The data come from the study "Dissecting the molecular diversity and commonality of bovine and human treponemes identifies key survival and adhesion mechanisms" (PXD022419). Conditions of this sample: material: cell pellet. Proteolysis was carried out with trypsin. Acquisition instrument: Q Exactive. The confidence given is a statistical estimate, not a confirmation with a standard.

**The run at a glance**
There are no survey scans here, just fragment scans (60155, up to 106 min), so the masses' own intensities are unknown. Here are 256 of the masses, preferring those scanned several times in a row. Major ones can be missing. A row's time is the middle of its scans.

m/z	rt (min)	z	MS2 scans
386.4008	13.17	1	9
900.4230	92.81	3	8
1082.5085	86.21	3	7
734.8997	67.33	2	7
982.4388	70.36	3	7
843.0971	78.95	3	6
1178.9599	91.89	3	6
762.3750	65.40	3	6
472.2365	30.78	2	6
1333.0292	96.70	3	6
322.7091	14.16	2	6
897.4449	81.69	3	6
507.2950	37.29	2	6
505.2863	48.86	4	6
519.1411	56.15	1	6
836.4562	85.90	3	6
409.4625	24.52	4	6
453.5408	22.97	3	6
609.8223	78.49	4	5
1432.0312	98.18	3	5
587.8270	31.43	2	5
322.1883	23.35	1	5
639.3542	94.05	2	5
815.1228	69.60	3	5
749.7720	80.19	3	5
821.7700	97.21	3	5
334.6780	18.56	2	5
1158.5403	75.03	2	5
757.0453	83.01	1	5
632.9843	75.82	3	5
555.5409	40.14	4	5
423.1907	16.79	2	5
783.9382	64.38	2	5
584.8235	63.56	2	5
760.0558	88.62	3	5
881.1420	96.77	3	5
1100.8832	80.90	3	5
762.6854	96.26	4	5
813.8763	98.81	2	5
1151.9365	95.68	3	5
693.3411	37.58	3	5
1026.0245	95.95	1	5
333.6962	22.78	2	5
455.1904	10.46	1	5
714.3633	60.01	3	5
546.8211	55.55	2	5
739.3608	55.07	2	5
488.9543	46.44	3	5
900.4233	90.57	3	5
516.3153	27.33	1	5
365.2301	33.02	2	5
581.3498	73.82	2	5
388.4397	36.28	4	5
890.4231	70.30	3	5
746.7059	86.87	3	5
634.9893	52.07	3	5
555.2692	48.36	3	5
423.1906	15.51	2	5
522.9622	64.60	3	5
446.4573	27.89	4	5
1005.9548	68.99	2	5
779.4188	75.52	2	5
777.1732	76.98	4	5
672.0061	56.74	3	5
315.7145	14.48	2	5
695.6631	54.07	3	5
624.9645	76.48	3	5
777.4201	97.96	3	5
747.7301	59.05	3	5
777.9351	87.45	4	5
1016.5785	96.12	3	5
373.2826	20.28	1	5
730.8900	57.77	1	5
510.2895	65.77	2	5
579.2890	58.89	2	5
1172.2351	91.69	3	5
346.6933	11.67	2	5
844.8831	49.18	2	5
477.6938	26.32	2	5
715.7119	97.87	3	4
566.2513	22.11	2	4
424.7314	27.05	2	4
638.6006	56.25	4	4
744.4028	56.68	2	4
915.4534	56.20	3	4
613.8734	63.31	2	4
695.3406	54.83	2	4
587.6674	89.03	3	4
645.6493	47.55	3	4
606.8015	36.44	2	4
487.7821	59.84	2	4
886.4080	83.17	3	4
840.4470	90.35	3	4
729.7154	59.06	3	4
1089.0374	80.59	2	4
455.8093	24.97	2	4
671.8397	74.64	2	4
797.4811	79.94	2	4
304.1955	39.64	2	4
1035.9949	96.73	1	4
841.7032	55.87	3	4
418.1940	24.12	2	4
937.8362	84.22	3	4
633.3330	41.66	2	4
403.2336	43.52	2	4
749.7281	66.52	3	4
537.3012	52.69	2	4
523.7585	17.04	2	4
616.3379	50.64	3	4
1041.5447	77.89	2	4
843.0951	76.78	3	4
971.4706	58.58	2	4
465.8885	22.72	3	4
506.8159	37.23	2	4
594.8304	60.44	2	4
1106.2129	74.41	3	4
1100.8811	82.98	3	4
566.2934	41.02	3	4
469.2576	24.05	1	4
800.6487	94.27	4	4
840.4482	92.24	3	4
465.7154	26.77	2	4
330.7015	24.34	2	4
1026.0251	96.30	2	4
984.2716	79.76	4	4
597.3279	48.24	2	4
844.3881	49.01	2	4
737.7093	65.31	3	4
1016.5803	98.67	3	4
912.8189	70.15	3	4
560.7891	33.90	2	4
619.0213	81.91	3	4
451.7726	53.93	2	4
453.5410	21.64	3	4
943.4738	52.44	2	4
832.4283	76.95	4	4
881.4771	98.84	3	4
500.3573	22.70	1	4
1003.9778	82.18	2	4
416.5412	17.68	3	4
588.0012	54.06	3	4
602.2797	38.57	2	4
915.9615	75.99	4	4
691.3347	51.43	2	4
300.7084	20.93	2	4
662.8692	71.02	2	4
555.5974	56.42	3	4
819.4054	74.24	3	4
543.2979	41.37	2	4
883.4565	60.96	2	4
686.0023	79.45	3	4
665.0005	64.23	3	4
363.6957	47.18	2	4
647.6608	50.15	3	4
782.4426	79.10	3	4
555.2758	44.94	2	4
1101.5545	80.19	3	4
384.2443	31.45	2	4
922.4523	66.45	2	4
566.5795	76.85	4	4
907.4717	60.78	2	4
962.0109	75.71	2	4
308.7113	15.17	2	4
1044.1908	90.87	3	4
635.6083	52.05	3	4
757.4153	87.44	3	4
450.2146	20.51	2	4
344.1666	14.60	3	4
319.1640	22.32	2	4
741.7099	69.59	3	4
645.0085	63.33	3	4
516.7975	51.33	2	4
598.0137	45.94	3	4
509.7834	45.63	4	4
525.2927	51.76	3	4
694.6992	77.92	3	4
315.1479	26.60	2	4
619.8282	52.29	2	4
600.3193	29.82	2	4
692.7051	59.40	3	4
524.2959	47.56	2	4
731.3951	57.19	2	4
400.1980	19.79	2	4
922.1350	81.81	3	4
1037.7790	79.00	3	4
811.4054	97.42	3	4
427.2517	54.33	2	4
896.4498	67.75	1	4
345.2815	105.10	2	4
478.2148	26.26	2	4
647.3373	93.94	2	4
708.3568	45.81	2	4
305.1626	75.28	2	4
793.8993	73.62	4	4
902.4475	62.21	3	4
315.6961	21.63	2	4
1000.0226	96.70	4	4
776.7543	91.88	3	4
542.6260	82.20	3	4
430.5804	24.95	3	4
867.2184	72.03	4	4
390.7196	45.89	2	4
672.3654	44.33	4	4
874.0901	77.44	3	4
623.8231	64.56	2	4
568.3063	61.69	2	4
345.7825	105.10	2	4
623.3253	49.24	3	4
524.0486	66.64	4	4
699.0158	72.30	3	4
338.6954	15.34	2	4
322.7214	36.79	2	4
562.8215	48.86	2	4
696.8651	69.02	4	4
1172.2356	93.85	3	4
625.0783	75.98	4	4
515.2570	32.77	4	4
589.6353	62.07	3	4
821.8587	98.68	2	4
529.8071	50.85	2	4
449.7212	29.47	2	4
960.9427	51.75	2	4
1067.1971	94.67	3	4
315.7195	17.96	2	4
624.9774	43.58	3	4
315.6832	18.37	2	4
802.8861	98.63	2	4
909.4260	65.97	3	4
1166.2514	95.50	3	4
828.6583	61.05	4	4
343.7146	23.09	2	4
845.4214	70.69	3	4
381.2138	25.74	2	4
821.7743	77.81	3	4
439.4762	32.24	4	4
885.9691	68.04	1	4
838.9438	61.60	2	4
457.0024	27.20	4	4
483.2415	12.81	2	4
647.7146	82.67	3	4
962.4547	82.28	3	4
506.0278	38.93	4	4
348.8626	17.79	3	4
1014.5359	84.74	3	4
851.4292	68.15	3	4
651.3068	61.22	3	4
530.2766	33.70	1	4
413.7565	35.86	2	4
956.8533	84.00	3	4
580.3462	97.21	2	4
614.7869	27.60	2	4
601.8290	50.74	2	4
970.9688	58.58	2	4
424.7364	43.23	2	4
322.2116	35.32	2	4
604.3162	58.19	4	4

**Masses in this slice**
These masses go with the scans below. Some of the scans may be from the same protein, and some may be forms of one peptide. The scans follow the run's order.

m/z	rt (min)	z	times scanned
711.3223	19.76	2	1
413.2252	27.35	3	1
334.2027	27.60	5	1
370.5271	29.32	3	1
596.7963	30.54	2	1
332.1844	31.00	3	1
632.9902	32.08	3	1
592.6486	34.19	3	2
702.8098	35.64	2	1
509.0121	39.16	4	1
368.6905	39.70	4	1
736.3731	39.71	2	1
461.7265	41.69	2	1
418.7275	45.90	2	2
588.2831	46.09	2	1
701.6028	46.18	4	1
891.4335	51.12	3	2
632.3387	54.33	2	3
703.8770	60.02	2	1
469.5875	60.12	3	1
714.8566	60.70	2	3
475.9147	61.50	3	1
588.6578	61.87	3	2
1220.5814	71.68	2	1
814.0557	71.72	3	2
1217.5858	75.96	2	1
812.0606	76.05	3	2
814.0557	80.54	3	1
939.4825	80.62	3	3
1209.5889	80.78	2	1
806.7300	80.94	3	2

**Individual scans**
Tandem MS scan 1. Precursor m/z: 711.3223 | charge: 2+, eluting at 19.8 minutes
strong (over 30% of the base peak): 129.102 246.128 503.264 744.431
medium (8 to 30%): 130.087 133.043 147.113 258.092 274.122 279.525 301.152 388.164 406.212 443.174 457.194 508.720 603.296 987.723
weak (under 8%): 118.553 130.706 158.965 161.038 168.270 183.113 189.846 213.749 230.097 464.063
Suggested sequence: C[Carbamidomethyl]LNC[Carbamidomethyl]KNEPC[Carbamidomethyl]VK - 99%
Explained peaks: 129.102 = y(1)-18, 130.087 = y(1)-17, 133.043 = a(1), 147.113 = y(1), 230.097 = internal PC[Carbamidomethyl]-28, 246.128 = a(2), 258.092 = internal PC[Carbamidomethyl], 274.122 = b(2), 388.164 = b(3), 406.212 = y(3), 503.264 = y(4), 508.720 = b(8)(2+)

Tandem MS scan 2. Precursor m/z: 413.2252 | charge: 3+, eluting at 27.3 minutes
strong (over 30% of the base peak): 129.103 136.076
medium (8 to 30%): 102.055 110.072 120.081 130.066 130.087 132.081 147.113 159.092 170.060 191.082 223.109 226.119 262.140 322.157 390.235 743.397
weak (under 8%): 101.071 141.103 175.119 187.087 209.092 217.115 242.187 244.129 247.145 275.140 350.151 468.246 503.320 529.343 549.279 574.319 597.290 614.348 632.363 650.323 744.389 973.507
Suggested sequence: KYWQELKDK - 99%
Explained peaks: 101.071 = imm. Q, 102.055 = imm. E, 129.103 = y(1)-18, 130.087 = y(1)-17, 136.076 = imm. Y, 147.113 = y(1), 159.092 = imm. W, 244.129 = y(2)-18, 262.140 = y(2), 275.140 = b(2)-17, 390.235 = y(3), 503.320 = y(4), 614.348 = y(5)-18, 632.363 = y(5), 743.397 = y(6)-17

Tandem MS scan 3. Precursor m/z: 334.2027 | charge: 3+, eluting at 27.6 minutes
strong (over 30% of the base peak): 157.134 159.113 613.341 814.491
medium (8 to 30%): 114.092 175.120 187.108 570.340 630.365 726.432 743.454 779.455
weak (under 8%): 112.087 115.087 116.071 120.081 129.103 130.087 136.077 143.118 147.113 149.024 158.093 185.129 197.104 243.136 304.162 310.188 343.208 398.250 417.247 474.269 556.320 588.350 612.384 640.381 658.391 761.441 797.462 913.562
Suggested sequence: SVAIGRLER - 99%
Explained peaks: 112.087 = imm. R-17, 157.134 = internal AI-28, 158.093 = y(1)-17, 159.113 = a(2), 175.120 = y(1), 185.129 = internal AI, 187.108 = b(2), 243.136 = internal LE, 304.162 = y(2), 398.250 = internal AIGR, 417.247 = y(3), 556.320 = y(4)-17, 613.341 = y(5)-17, 630.365 = y(5), 726.432 = y(6)-17, 743.454 = y(6), 797.462 = y(7)-17, 814.491 = y(7), 913.562 = y(8)

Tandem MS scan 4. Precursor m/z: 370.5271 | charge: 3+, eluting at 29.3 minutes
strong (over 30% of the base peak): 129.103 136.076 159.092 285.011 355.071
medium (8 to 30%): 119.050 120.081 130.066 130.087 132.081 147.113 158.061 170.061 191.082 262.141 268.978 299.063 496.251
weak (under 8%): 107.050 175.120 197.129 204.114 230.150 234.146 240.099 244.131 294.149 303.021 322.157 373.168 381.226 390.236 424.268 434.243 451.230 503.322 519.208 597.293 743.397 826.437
Compared with scan 2, the neutral mass is about 128.09 Da lighter. Recurring here: scan 2's y(1), y(2), y(3) and y(4).
Suggested sequence: YWQELKDK - 99%
Explained peaks: 129.103 = y(1)-18, 130.087 = y(1)-17, 136.076 = imm. Y, 147.113 = y(1), 159.092 = imm. W, 244.131 = y(2)-18, 262.141 = y(2), 322.157 = a(2), 390.236 = y(3), 503.322 = y(4), 743.397 = y(6)-17

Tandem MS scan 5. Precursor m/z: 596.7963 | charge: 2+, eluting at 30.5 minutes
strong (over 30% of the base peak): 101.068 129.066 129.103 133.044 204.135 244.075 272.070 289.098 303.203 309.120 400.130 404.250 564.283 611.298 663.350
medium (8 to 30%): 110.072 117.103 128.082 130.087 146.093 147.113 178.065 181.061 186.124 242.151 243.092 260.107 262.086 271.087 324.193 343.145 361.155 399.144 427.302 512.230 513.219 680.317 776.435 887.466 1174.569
Suggested sequence: QC[Carbamidomethyl]QLVC[Carbamidomethyl]TVGK - 99%
Explained peaks: 129.103 = y(1)-18, 130.087 = y(1)-17, 133.044 = imm. C(cam), 147.113 = y(1), 186.124 = y(2)-18, 204.135 = y(2), 242.151 = internal QL, 244.075 = internal C[Carbamidomethyl]T-18, 260.107 = internal VC[Carbamidomethyl], 262.086 = internal C[Carbamidomethyl]T, 271.087 = b(2)-18, 272.070 = b(2)-17, 289.098 = b(2), 303.203 = y(3), 343.145 = internal VC[Carbamidomethyl]T-18, 361.155 = internal VC[Carbamidomethyl]T, 399.144 = b(3)-18, 400.130 = b(3)-17, 404.250 = y(4), 512.230 = b(4)-18, 564.283 = y(5), 611.298 = b(5)-18, 663.350 = y(6), 776.435 = y(7), 887.466 = y(8)-17

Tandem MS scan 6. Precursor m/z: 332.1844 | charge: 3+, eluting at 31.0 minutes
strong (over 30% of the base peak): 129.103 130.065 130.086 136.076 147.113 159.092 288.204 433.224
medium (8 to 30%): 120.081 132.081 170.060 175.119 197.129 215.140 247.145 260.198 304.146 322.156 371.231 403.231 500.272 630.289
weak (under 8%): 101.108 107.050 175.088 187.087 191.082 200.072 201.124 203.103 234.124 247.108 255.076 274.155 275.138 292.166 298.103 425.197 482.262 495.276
Suggested sequence: KYWQELK - 90%
Explained peaks: 101.108 = a(1), 129.103 = y(1)-18, 130.086 = y(1)-17, 136.076 = imm. Y, 147.113 = y(1), 159.092 = imm. W, 260.198 = y(2), 274.155 = b(2)-18, 275.138 = b(2)-17, 292.166 = b(2), 371.231 = y(3)-18, 500.272 = y(4)-17

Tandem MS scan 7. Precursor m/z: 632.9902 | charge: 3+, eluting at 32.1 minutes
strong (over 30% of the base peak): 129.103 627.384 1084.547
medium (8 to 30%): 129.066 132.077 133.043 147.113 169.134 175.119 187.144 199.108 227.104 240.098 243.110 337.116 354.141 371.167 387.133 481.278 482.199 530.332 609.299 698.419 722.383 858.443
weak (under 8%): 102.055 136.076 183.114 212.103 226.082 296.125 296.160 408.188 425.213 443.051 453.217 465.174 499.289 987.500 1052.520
Suggested sequence: EQNQVTIPEC[Carbamidomethyl]APPTGKK - 90%
Explained peaks: 102.055 = a(1), 129.103 = y(1)-18, 133.043 = imm. C(cam), 147.113 = y(1), 199.108 = internal PT, 227.104 = internal PE, 240.098 = b(2)-18, 243.110 = internal QN, 296.160 = internal PPT, 354.141 = b(3)-18, 371.167 = internal QNQ, 387.133 = internal PEC[Carbamidomethyl], 481.278 = internal PPTGK, 482.199 = b(4)-18, 530.332 = y(5), 627.384 = y(6), 698.419 = y(7), 858.443 = y(8), 987.500 = y(9), 1084.547 = y(10)

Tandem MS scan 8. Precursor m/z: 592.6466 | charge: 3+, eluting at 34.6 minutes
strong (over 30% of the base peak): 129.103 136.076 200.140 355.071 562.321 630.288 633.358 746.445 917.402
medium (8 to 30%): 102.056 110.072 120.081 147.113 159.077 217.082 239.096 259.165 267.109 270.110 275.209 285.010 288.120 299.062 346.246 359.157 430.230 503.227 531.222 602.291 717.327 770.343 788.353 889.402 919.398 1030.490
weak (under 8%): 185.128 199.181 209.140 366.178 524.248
Suggested sequence: YTEHVSAEILASEAKK - 99%
Explained peaks: 102.056 = imm. E, 110.072 = imm. H, 129.103 = y(1)-18, 136.076 = imm. Y, 147.113 = y(1), 159.077 = internal SA, 185.128 = internal LA, 200.140 = internal AK, 217.082 = internal SE, 267.109 = internal EH, 270.110 = internal SAE-18, 275.209 = y(2), 288.120 = internal SAE, 346.246 = y(3), 359.157 = internal ASEA, 366.178 = internal EHV, 503.227 = a(4), 531.222 = b(4), 562.321 = y(5), 602.291 = a(5), 630.288 = b(5), 633.358 = y(6), 717.327 = b(6), 746.445 = y(7), 770.343 = b(7)-18, 788.353 = b(7), 889.402 = a(8), 917.402 = b(8), 1030.490 = b(9)

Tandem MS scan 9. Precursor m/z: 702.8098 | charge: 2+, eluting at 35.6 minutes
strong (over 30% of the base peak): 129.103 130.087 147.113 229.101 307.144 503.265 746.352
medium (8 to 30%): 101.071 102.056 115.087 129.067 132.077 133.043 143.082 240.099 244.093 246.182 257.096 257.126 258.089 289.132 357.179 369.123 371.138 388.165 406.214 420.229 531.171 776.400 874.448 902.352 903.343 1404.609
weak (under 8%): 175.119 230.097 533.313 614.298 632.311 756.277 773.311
Relative to scan 1, the neutral mass is about 17.03 Da lighter. The peaks in common include scan 1's y(1), y(3) and y(4). Moved by the same mass: scan 1's b(2) to 257.096, b(3) to 371.138.
Suggested sequence: C[Pyro-carbamidomethyl]LNC[Carbamidomethyl]KNEPC[Carbamidomethyl]VK - 75%
Explained peaks: 102.056 = imm. E, 129.103 = y(1)-18, 130.087 = y(1)-17, 133.043 = imm. C(cam), 147.113 = y(1), 229.101 = a(2), 244.093 = internal NE, 246.182 = y(2), 257.096 = b(2), 289.132 = internal C[Carbamidomethyl]K, 371.138 = b(3), 388.165 = internal LNC[Carbamidomethyl], 406.214 = y(3), 503.265 = y(4), 531.171 = b(4), 614.298 = y(5)-18, 632.311 = y(5), 746.352 = y(6), 756.277 = b(6)-17, 773.311 = b(6), 874.448 = y(7), 902.352 = b(7), 1404.609 = precursor

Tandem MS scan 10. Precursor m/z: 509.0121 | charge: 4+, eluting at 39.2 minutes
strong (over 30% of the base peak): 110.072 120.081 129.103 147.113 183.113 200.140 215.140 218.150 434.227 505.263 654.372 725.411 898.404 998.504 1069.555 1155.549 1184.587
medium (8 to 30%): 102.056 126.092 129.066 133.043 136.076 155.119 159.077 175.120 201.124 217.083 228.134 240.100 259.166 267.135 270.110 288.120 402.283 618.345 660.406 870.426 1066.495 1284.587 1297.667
Suggested sequence: EQKYTEHVSAEILASEAK - 90%
Explained peaks: 102.056 = a(1), 110.072 = imm. H, 129.103 = y(1)-18, 136.076 = imm. Y, 147.113 = y(1), 200.140 = y(2)-18, 201.124 = y(2)-17, 218.150 = y(2), 240.100 = b(2)-18, 270.110 = internal SAE-18, 288.120 = internal SAE, 434.227 = y(4), 505.263 = y(5), 618.345 = y(6), 898.404 = b(7)-18, 1155.549 = b(10)-18, 1284.587 = b(11)-18

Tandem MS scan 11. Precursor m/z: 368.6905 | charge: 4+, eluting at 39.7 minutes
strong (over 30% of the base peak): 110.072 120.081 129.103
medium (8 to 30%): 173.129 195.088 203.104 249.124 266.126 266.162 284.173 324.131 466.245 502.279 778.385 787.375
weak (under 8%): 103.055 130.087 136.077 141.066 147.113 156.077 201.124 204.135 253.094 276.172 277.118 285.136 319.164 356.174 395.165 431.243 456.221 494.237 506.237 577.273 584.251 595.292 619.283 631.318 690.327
Suggested sequence: AGHEVTVFEAFHK - 99%
Explained peaks: 110.072 = imm. H, 120.081 = imm. F, 129.103 = y(1)-18, 130.087 = y(1)-17, 147.113 = y(1), 173.129 = internal VT-28, 195.088 = internal GH, 201.124 = internal VT, 249.124 = internal FE-28, 266.126 = b(3), 266.162 = y(2)-18, 277.118 = internal FE, 284.173 = y(2), 285.136 = internal FH, 324.131 = internal GHE, 356.174 = internal AFH, 395.165 = b(4), 431.243 = y(3), 466.245 = a(5), 494.237 = b(5), 502.279 = y(4), 577.273 = b(6)-18, 595.292 = b(6), 631.318 = y(5), 778.385 = y(6)
Probable co-eluting peptide: IADFKLPAYHDGK [z=4] - 204.135 = y(2), 319.164 = y(3), 456.221 = y(4), 619.283 = y(5), 690.327 = y(6), 787.375 = y(7)

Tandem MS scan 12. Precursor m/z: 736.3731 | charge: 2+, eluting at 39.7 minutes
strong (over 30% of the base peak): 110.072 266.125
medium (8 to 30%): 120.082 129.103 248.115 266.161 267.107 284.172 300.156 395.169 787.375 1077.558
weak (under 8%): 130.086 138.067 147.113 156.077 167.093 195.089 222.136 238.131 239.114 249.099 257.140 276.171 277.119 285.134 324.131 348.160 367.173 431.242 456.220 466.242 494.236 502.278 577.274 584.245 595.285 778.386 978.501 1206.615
The same neutral mass as scan 11, in a different charge state and at about the same time. Shared peaks include scan 11's b(4), b(5), b(6), y(1), y(2), y(3), y(4) and y(6).
Suggested sequence: AGHEVTVFEAFHK - 99%
Explained peaks: 110.072 = imm. H, 120.082 = imm. F, 129.103 = y(1)-18, 130.086 = y(1)-17, 147.113 = y(1), 167.093 = internal GH-28, 195.089 = internal GH, 238.131 = a(3), 239.114 = internal HE-28, 248.115 = b(3)-18, 249.099 = internal HE-18, 257.140 = internal FH-28, 266.125 = b(3), 266.161 = y(2)-18, 267.107 = internal HE, 277.119 = internal FE, 284.172 = y(2), 285.134 = internal FH, 324.131 = internal GHE, 367.173 = a(4), 395.169 = b(4), 431.242 = y(3), 466.242 = a(5), 494.236 = b(5), 502.278 = y(4), 577.274 = b(6)-18, 595.285 = b(6), 778.386 = y(6), 978.501 = y(8), 1206.615 = y(10)

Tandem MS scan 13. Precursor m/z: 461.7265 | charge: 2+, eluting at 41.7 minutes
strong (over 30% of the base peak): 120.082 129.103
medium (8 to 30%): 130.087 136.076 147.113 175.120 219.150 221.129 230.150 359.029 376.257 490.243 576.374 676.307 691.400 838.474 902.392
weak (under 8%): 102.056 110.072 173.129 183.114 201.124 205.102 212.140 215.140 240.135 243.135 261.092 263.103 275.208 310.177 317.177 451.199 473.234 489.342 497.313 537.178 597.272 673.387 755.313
Suggested sequence: FVADWER - 90%
Explained peaks: 102.056 = imm. E, 120.082 = imm. F, 175.120 = y(1), 219.150 = a(2), 490.243 = y(3), 676.307 = y(5)
Probable co-eluting peptide: IEKMEVDGTFDSLTKK [z=4] - 147.113 = y(1), 243.135 = b(2), 275.208 = y(2), 376.257 = y(3), 489.342 = y(4), 576.374 = y(5), 691.400 = y(6)

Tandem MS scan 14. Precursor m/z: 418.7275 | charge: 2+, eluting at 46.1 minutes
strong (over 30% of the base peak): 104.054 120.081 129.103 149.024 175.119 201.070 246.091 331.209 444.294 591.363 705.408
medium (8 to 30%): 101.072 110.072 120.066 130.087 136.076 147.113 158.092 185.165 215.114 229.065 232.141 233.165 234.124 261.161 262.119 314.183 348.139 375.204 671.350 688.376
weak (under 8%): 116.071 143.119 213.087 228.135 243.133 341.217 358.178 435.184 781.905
Suggested sequence: MNFLVGR - 99%
Explained peaks: 104.054 = imm. M, 120.081 = imm. F, 158.092 = y(1)-17, 175.119 = y(1), 215.114 = y(2)-17, 229.065 = b(2)-17, 232.141 = y(2), 233.165 = internal FL-28, 234.124 = internal NF-28, 246.091 = b(2), 261.161 = internal FL, 262.119 = internal NF, 314.183 = y(3)-17, 331.209 = y(3), 375.204 = internal NFL, 444.294 = y(4), 591.363 = y(5), 688.376 = y(6)-17, 705.408 = y(6)

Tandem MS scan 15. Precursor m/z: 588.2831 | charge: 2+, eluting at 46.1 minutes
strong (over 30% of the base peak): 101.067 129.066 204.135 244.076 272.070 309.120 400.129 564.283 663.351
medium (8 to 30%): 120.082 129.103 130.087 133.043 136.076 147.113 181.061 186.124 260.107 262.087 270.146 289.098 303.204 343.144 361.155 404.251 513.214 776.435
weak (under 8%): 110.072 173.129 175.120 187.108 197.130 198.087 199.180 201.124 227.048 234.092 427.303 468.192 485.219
Relative to scan 5, the neutral mass is about 17.03 Da lighter. Recurring here: scan 5's y(1), y(2), y(3), y(4), y(5), y(6) and y(7). Moved by the same mass: scan 5's b(2) to 272.070.
Suggested sequence: [Gln->pyro-Glu]-QC[Carbamidomethyl]QLVC[Carbamidomethyl]TVGK - 99%
Explained peaks: 129.103 = y(1)-18, 130.087 = y(1)-17, 133.043 = imm. C(cam), 147.113 = y(1), 173.129 = internal TV-28, 186.124 = y(2)-18, 187.108 = y(2)-17, 201.124 = internal TV, 204.135 = y(2), 234.092 = internal C[Carbamidomethyl]T-28, 244.076 = a(2), 260.107 = internal VC[Carbamidomethyl], 262.087 = internal C[Carbamidomethyl]T, 272.070 = b(2), 289.098 = internal C[Carbamidomethyl]Q, 303.204 = y(3), 343.144 = internal VC[Carbamidomethyl]T-18, 361.155 = internal VC[Carbamidomethyl]T, 400.129 = b(3), 404.251 = y(4), 485.219 = a(4), 513.214 = b(4), 564.283 = y(5), 663.351 = y(6), 776.435 = y(7)

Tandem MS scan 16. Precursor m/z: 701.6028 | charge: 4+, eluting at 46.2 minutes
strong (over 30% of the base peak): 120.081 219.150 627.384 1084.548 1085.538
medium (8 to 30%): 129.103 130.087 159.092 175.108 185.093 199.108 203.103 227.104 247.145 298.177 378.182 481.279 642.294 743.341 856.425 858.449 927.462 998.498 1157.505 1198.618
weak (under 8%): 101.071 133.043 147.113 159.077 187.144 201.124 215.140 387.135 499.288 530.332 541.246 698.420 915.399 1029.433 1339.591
Suggested sequence: FVADWEREQNQVTIPEC[Carbamidomethyl]APPTGKK via the M+3 peak - 90%
Explained peaks: 101.071 = imm. Q, 120.081 = imm. F, 129.103 = y(1)-18, 130.087 = y(1)-17, 133.043 = imm. C(cam), 147.113 = y(1), 159.077 = internal TG, 159.092 = imm. W, 187.144 = internal TI-28, 199.108 = internal PT, 201.124 = internal VT, 215.140 = internal TI, 219.150 = a(2), 227.104 = internal PE, 247.145 = b(2), 387.135 = internal PEC[Carbamidomethyl], 481.279 = internal PPTGK, 530.332 = y(5), 627.384 = y(6), 698.420 = y(7), 743.341 = b(12)-17(2+), 858.449 = y(8), 1084.548 = y(10)

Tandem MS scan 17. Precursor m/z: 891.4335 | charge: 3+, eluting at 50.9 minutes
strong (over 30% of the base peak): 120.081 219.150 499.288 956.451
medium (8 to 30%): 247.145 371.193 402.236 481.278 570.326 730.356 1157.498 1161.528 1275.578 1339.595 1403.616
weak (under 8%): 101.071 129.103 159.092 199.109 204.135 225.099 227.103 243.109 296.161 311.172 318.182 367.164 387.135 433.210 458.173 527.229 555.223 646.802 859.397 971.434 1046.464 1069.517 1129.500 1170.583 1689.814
Suggested sequence: FVADWEREQNQVTIPEC[Carbamidomethyl]APPTGK - 99%
Explained peaks: 101.071 = imm. Q, 120.081 = imm. F, 129.103 = y(1)-18, 159.092 = imm. W, 199.109 = internal PT, 204.135 = y(2), 219.150 = a(2), 227.103 = internal PE, 243.109 = internal QN, 247.145 = b(2), 296.161 = internal PPT, 318.182 = b(3), 387.135 = internal PEC[Carbamidomethyl], 402.236 = y(4), 433.210 = b(4), 458.173 = internal PEC[Carbamidomethyl]A, 481.278 = y(5)-18, 499.288 = y(5), 555.223 = internal PEC[Carbamidomethyl]AP, 570.326 = y(6), 730.356 = y(7), 859.397 = y(8), 956.451 = y(9), 1161.528 = b(9), 1170.583 = y(11), 1275.578 = b(10)

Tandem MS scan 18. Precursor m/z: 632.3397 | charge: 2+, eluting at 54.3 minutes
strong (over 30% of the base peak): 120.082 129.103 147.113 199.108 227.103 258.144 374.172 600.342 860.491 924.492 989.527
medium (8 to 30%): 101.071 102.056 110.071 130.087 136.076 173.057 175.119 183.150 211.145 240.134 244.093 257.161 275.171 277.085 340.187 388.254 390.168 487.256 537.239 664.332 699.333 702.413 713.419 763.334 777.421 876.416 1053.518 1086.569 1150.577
Suggested sequence: IPEFIM[Oxidation]EIQK - 99%
Explained peaks: 101.071 = imm. Q, 102.056 = imm. E, 120.082 = imm. F, 129.103 = y(1)-18, 130.087 = y(1)-17, 147.113 = y(1), 183.150 = a(2), 211.145 = b(2), 257.161 = y(2)-18, 258.144 = y(2)-17, 275.171 = y(2), 340.187 = b(3), 374.172 = internal PEF, 388.254 = y(3), 390.168 = internal IM[Oxidation]E, 487.256 = b(4), 537.239 = internal EFIM[Oxidation], 600.342 = b(5), 664.332 = y(5), 713.419 = y(6)-64, 763.334 = internal PEFIM[Oxidation]E, 777.421 = y(6), 860.491 = y(7)-64, 876.416 = b(7), 924.492 = y(7), 989.527 = y(8)-64, 1053.518 = y(8), 1150.577 = y(9)

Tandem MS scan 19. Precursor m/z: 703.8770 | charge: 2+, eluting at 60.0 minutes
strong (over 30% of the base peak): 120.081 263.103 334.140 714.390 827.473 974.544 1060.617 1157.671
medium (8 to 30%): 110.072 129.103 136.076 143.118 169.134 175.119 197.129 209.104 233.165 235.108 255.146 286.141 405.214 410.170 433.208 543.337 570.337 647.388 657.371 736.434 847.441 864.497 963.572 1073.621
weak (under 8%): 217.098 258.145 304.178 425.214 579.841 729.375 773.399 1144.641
Suggested sequence: FDAVFIGSGAGLPR - 99%
Explained peaks: 120.081 = imm. F, 175.119 = y(1), 235.108 = a(2), 255.146 = y(2)-17, 258.145 = internal IGS, 263.103 = b(2), 286.141 = internal DAV, 334.140 = b(3), 405.214 = a(4), 433.208 = b(4), 570.337 = y(6), 657.371 = y(7), 714.390 = y(8), 827.473 = y(9), 974.544 = y(10), 1073.621 = y(11), 1144.641 = y(12)
Probable co-eluting peptide: FTPPVQTLYALR [z=2] - 736.434 = y(6), 864.497 = y(7), 1060.617 = y(9), 1157.671 = y(10)

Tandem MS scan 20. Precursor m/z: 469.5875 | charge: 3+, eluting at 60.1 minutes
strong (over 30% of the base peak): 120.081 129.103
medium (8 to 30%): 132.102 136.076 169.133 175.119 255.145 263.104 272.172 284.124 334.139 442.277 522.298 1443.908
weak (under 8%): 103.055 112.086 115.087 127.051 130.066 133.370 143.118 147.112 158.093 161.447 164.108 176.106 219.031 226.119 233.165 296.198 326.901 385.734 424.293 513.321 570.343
Same neutral mass as scan 19, at another charge and at about the same time. The peaks in common include scan 19's b(2), b(3), y(1) and y(6).
Suggested sequence: FDAVFIGSGAGLPR - 99%
Explained peaks: 112.086 = imm. R-17, 120.081 = imm. F, 158.093 = y(1)-17, 175.119 = y(1), 255.145 = y(2)-17, 263.104 = b(2), 272.172 = y(2), 334.139 = b(3), 442.277 = y(4), 513.321 = y(5), 570.343 = y(6)

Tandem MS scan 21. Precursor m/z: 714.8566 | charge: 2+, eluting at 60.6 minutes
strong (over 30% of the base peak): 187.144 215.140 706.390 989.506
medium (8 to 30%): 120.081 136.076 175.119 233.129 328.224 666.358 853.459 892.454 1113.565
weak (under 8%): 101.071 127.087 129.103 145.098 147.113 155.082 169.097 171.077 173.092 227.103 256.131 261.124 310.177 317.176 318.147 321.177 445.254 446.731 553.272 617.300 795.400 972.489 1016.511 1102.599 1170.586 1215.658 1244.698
Suggested sequence: TATIDQLFNDYK - 90%
Explained peaks: 101.071 = imm. Q, 120.081 = imm. F, 129.103 = y(1)-18, 136.076 = imm. Y, 145.098 = a(2), 147.113 = y(1), 155.082 = b(2)-18, 173.092 = b(2), 256.131 = b(3)-18, 310.177 = y(2)

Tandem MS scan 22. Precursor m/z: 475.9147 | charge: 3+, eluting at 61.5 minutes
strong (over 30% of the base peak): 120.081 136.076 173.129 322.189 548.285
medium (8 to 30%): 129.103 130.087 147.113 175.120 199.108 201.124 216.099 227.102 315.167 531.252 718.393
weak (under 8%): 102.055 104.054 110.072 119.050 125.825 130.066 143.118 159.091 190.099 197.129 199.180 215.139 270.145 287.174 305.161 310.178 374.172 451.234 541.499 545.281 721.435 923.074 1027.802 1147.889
Suggested sequence: TGGVMVYGIPEFR - 99%
Explained peaks: 102.055 = imm. E, 104.054 = imm. M, 120.081 = imm. F, 136.076 = imm. Y, 175.120 = y(1), 199.108 = internal PE-28, 216.099 = b(3), 227.102 = internal PE, 287.174 = a(4), 305.161 = y(2)-17, 315.167 = b(4), 322.189 = y(2), 374.172 = internal PEF, 451.234 = y(3), 545.281 = b(6), 548.285 = y(4), 718.393 = y(6)

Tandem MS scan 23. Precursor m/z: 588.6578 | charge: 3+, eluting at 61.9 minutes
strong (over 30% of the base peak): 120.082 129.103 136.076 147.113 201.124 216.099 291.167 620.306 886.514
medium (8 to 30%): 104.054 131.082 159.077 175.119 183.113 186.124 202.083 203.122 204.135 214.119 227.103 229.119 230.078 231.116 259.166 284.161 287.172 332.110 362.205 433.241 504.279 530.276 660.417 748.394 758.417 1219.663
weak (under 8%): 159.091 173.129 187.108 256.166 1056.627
Compared with scan 22, this peptide measures about 338.23 Da heavier. Shared peaks include scan 22's b(3). Shifted by that mass: scan 22's y(2) to 660.417 (y(5) here), y(4) to 886.514 (y(7) here), y(6) to 1056.627 (y(9) here).
Suggested sequence: TGGVMVYGIPEFRLPK - 90%
Explained peaks: 104.054 = imm. M, 120.082 = imm. F, 129.103 = y(1)-18, 131.082 = a(2), 136.076 = imm. Y, 147.113 = y(1), 159.077 = b(2), 203.122 = internal VM-28, 214.119 = internal GGV, 216.099 = b(3), 227.103 = internal PE, 231.116 = internal VM, 530.276 = internal PEFR, 660.417 = y(5), 886.514 = y(7), 1056.627 = y(9), 1219.663 = y(10)
Probable co-eluting peptide: IDISDRDWFIAAASGK [z=3] - 204.135 = y(2), 229.119 = b(2), 291.167 = y(3), 362.205 = y(4), 433.241 = y(5), 504.279 = y(6)

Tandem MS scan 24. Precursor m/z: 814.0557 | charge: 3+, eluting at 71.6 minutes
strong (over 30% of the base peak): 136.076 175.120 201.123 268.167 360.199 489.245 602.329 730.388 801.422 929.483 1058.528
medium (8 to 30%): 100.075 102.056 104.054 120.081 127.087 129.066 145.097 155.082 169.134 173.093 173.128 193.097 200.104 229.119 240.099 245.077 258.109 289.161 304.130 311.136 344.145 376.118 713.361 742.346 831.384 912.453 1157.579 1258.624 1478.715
Suggested sequence: ATLMDEVAMGYTVEQAQIEANR - 99%
Explained peaks: 102.056 = imm. E, 104.054 = imm. M, 136.076 = imm. Y, 145.097 = a(2), 155.082 = b(2)-18, 173.093 = b(2), 173.128 = internal TV-28, 175.120 = y(1), 200.104 = internal QA, 201.123 = internal TV, 229.119 = internal EV, 240.099 = internal EQ-18, 245.077 = internal DE, 258.109 = internal EQ, 268.167 = b(3)-18, 289.161 = y(2), 344.145 = internal DEV, 360.199 = y(3), 376.118 = internal MDE, 489.245 = y(4), 602.329 = y(5), 713.361 = y(6)-17, 730.388 = y(6), 742.346 = b(7)-18, 801.422 = y(7), 831.384 = b(8), 912.453 = y(8)-17, 929.483 = y(8), 1058.528 = y(9), 1157.579 = y(10), 1258.624 = y(11), 1478.715 = y(13)

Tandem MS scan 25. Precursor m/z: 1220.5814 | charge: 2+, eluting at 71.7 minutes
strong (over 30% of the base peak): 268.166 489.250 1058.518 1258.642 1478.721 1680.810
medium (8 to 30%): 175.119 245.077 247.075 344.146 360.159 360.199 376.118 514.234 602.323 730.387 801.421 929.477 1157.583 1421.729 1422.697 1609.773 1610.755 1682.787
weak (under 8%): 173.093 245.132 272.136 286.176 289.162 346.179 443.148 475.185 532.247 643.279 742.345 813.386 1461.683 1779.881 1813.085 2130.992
Same neutral mass as scan 24, in a different charge state and at about the same time. Recurring here: that scan's y(5), y(6), y(7), y(8), y(9), y(10), y(11) and y(13).
Suggested sequence: ATLMDEVAMGYTVEQAQIEANR - 99%
Explained peaks: 173.093 = b(2), 175.119 = y(1), 245.077 = internal DE, 245.132 = internal LM, 247.075 = internal MD, 268.166 = b(3)-18, 272.136 = y(2)-17, 286.176 = b(3), 289.162 = y(2), 344.146 = internal DEV, 346.179 = internal TLM, 360.159 = internal LMD, 360.199 = y(3), 376.118 = internal MDE, 475.185 = internal MDEV, 489.250 = y(4), 514.234 = b(5)-18, 532.247 = b(5), 602.323 = y(5), 643.279 = b(6)-18, 730.387 = y(6), 742.345 = b(7)-18, 801.421 = y(7), 813.386 = b(8)-18, 929.477 = y(8), 1058.518 = y(9), 1157.583 = y(10), 1258.642 = y(11), 1421.729 = y(12), 1461.683 = y(13)-17, 1478.721 = y(13), 1609.773 = y(14), 1680.810 = y(15), 1779.881 = y(16)

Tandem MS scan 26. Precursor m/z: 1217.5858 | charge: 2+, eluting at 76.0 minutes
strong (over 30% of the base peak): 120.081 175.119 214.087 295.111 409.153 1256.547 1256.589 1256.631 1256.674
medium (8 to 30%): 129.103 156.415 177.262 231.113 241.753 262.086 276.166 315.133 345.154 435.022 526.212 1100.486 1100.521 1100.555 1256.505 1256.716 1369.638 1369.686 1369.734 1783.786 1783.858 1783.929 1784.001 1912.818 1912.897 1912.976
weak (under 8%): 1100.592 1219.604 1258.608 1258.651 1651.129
Suggested sequence: FM[Oxidation]NIEGEDLIGVFSANEYLTR - 90%
Explained peaks: 120.081 = imm. F, 175.119 = y(1), 231.113 = b(2)-64, 262.086 = internal M[Oxidation]N, 276.166 = y(2), 295.111 = b(2), 345.154 = b(3)-64, 409.153 = b(3), 1100.521 = y(9), 1256.631 = y(11), 1369.734 = y(12), 1783.858 = y(16), 1912.897 = y(17)

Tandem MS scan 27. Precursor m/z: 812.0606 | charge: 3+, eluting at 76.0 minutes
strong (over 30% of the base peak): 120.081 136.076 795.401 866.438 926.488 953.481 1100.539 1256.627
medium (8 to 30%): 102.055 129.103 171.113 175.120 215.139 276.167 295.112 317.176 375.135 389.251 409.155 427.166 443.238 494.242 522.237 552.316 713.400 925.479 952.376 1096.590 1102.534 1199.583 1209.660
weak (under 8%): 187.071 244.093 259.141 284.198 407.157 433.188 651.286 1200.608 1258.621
Same neutral mass as scan 26, in a different charge state and at about the same time. Shared peaks include that scan's b(2), b(3), y(1), y(2), y(9) and y(11).
Suggested sequence: FM[Oxidation]NIEGEDLIGVFSANEYLTR - 99%
Explained peaks: 102.055 = imm. E, 120.081 = imm. F, 136.076 = imm. Y, 171.113 = internal IG, 175.120 = y(1), 187.071 = internal EG, 215.139 = internal LT, 244.093 = internal NE, 259.141 = y(2)-17, 276.167 = y(2), 284.198 = internal LIG, 295.112 = b(2), 389.251 = y(3), 407.157 = internal NEY, 409.155 = b(3), 494.242 = a(4), 522.237 = b(4), 552.316 = y(4), 651.286 = b(5), 795.401 = y(6), 866.438 = y(7), 952.376 = b(8), 953.481 = y(8), 1100.539 = y(9), 1256.627 = y(11)

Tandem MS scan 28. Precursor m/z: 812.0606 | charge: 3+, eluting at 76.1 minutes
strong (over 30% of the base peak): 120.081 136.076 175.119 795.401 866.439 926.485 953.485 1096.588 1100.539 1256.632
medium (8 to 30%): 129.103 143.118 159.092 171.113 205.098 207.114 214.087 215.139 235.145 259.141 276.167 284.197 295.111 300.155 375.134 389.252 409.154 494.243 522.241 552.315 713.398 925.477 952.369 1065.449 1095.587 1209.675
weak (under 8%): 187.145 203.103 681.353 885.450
The same precursor as scan 27 and at about the same time. Recurring here: scan 27's y(1), y(2), y(3), y(4), y(6), y(7), y(9) and y(11).
Suggested sequence: FM[Oxidation]NIEGEDLIGVFSANEYLTR - 99%
Explained peaks: 120.081 = imm. F, 136.076 = imm. Y, 175.119 = y(1), 187.145 = internal LT-28, 215.139 = internal LT, 259.141 = y(2)-17, 276.167 = y(2), 295.111 = b(2), 300.155 = internal IEG, 389.252 = y(3), 409.154 = b(3), 494.243 = a(4), 522.241 = b(4), 552.315 = y(4), 681.353 = y(5), 795.401 = y(6), 866.439 = y(7), 952.369 = b(8), 1065.449 = b(9), 1100.539 = y(9), 1256.632 = y(11)
Probable co-eluting peptide: LGLELGLPDYLVYR [z=2] - 171.113 = b(2), 284.197 = b(3), 713.398 = y(5), 925.477 = y(7), 1095.587 = y(9)

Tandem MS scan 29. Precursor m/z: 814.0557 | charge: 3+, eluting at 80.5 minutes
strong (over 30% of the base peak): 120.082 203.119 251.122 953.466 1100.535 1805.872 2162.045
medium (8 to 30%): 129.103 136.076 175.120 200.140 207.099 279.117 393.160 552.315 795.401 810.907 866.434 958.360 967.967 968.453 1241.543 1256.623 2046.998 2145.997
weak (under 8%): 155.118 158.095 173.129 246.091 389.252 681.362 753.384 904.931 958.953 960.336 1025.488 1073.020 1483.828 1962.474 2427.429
Against scan 27, this peptide measures about 5.99 Da heavier. Recurring here: scan 27's y(1), y(3), y(4), y(6), y(7), y(8), y(9) and y(11). Shifted by that mass: scan 27's b(8) to 958.360.
Suggested sequence: FMNIEGEDLIGVFSANEYLTR with a sodium ion in place of a proton (+21.982 Da) (unlocalised) - 90%
Explained peaks: 120.082 = imm. F, 136.076 = imm. Y, 158.095 = y(1)-17, 175.120 = y(1), 246.091 = internal MN, 251.122 = a(2), 279.117 = b(2), 389.252 = y(3), 393.160 = b(3), 552.315 = y(4), 681.362 = y(5), 795.401 = y(6), 866.434 = y(7), 953.466 = y(8), 958.360 = b(8), 958.953 = y(17)-18(2+), 967.967 = y(17)(2+), 1073.020 = y(19)-17(2+), 1100.535 = y(9), 1241.543 = b(11), 1256.623 = y(11), 1805.872 = y(16), 2162.045 = y(19)

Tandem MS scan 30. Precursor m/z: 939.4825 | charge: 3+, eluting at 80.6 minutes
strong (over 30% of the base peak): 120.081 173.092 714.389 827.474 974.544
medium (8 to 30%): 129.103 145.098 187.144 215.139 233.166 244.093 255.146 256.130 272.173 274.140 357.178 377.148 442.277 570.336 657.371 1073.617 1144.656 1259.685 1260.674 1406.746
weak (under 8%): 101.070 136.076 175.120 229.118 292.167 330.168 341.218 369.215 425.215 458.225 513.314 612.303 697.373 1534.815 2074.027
Compared with scan 20, this peptide measures about 1409.69 Da heavier. Shared peaks include that scan's y(1), y(2), y(4), y(5) and y(6).
Suggested sequence: TATIDQLFNDYKFDAVFIGSGAGLPR - 99%
Explained peaks: 101.070 = imm. Q, 120.081 = imm. F, 136.076 = imm. Y, 145.098 = a(2), 173.092 = b(2), 175.120 = y(1), 187.144 = internal TI-28, 215.139 = internal TI, 229.118 = internal ID, 244.093 = internal DQ, 255.146 = y(2)-17, 256.130 = b(3)-18, 272.173 = y(2), 274.140 = b(3), 292.167 = internal YK, 330.168 = internal TID, 357.178 = internal IDQ, 369.215 = b(4)-18, 377.148 = internal FND, 442.277 = y(4), 458.225 = internal TIDQ, 513.314 = y(5), 570.336 = y(6), 612.303 = b(6)-18, 657.371 = y(7), 697.373 = y(8)-17, 714.389 = y(8), 827.474 = y(9), 974.544 = y(10), 1073.617 = y(11), 1144.656 = y(12), 1259.685 = y(13), 1406.746 = y(14), 2074.027 = y(19)

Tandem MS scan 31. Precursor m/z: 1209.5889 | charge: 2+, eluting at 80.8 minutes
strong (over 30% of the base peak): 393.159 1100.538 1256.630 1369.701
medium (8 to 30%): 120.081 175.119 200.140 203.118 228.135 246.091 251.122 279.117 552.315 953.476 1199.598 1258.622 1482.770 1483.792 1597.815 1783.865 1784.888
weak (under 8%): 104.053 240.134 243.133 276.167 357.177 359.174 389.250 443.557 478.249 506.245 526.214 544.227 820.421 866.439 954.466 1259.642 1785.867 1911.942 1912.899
Compared with scan 26, this peptide measures about 15.99 Da lighter. Shared peaks include that scan's y(1), y(2), y(9), y(11), y(16) and y(17). Moved by the same mass: that scan's b(2) to 279.117, b(3) to 393.159.
Suggested sequence: FMNIEGEDLIGVFSANEYLTR - 99%
Explained peaks: 104.053 = imm. M, 120.081 = imm. F, 175.119 = y(1), 200.140 = internal NI-28, 228.135 = internal NI, 243.133 = internal IE, 246.091 = internal MN, 251.122 = a(2), 276.167 = y(2), 279.117 = b(2), 357.177 = internal NIE, 359.174 = internal MNI, 389.250 = y(3), 393.159 = b(3), 478.249 = a(4), 506.245 = b(4), 552.315 = y(4), 866.439 = y(7), 953.476 = y(8), 1100.538 = y(9), 1199.598 = y(10), 1256.630 = y(11), 1369.701 = y(12), 1597.815 = y(14), 1783.865 = y(16), 1912.899 = y(17)

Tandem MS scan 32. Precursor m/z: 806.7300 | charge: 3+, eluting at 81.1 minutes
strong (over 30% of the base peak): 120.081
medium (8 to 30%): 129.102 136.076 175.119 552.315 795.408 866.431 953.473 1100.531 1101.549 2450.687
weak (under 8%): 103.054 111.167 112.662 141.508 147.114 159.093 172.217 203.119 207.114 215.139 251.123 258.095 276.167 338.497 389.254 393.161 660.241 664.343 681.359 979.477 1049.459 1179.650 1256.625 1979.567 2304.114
Same neutral mass as scan 31, at another charge and at about the same time. Shared peaks include that scan's y(1), y(2), y(3), y(4), y(7), y(8), y(9) and y(11).
Suggested sequence: FMNIEGEDLIGVFSANEYLTR - 99%
Explained peaks: 120.081 = imm. F, 136.076 = imm. Y, 175.119 = y(1), 215.139 = internal LT, 251.123 = a(2), 276.167 = y(2), 389.254 = y(3), 393.161 = b(3), 552.315 = y(4), 664.343 = y(5)-17, 681.359 = y(5), 795.408 = y(6), 866.431 = y(7), 953.473 = y(8), 1049.459 = b(9), 1100.531 = y(9), 1256.625 = y(11)

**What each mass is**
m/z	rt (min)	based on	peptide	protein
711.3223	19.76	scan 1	C[Carbamidomethyl]LNC[Carbamidomethyl]KNEPC[Carbamidomethyl]VK	sudA
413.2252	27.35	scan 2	KYWQELKDK	sudA
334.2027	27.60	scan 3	SVAIGRLER	sudA
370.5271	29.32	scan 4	YWQELKDK	sudA
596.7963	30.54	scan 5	QC[Carbamidomethyl]QLVC[Carbamidomethyl]TVGK	sudA
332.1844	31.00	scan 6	KYWQELK	sudA
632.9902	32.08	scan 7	EQNQVTIPEC[Carbamidomethyl]APPTGKK	sudA
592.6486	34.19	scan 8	YTEHVSAEILASEAKK	sudA
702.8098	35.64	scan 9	C[Pyro-carbamidomethyl]LNC[Carbamidomethyl]KNEPC[Carbamidomethyl]VK (uncertain)	sudA, if the peptide is right
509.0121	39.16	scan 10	EQKYTEHVSAEILASEAK	sudA
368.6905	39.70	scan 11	AGHEVTVFEAFHK	sudA
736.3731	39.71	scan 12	AGHEVTVFEAFHK	sudA
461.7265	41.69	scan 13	FVADWER	sudA
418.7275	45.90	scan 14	MNFLVGR	sudA
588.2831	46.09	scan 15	[Gln->pyro-Glu]-QC[Carbamidomethyl]QLVC[Carbamidomethyl]TVGK	sudA
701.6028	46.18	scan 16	FVADWEREQNQVTIPEC[Carbamidomethyl]APPTGKK via the M+3 peak	sudA
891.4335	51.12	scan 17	FVADWEREQNQVTIPEC[Carbamidomethyl]APPTGK	sudA
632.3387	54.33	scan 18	IPEFIM[Oxidation]EIQK	sudA
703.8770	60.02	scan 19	FDAVFIGSGAGLPR	sudA
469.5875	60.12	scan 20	FDAVFIGSGAGLPR	sudA
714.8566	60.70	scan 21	TATIDQLFNDYK	sudA
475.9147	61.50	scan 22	TGGVMVYGIPEFR	sudA
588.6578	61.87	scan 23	TGGVMVYGIPEFRLPK	sudA
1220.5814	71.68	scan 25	ATLMDEVAMGYTVEQAQIEANR	sudA
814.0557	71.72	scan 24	ATLMDEVAMGYTVEQAQIEANR	sudA
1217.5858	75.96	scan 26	FM[Oxidation]NIEGEDLIGVFSANEYLTR	sudA
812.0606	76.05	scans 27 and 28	FM[Oxidation]NIEGEDLIGVFSANEYLTR	sudA
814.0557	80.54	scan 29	FMNIEGEDLIGVFSANEYLTR and a sodium ion in place of a proton (+21.982 Da), position not fixed by the fragments	sudA
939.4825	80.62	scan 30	TATIDQLFNDYKFDAVFIGSGAGLPR	sudA
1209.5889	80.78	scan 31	FMNIEGEDLIGVFSANEYLTR	sudA
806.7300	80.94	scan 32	FMNIEGEDLIGVFSANEYLTR	sudA

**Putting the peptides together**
- Scans 1, 2, 3, 4, 5, 6, 7, 8, 10, 11, 12, 13, 14, 15, 16, 17, 18, 19, 20, 21, 22, 23, 24, 25, 26, 27, 28, 29, 30, 31 and 32: 22 peptides of NADPH-dependent glutamate synthase (sudA, A0A0B7GTF1, Treponema phagedenis). These scans cover residues 2-28, 52-84, 92-101, 130-139, 147-179, 199-227 and 246-299 of its 500 residues. Scan 9 may belong here too.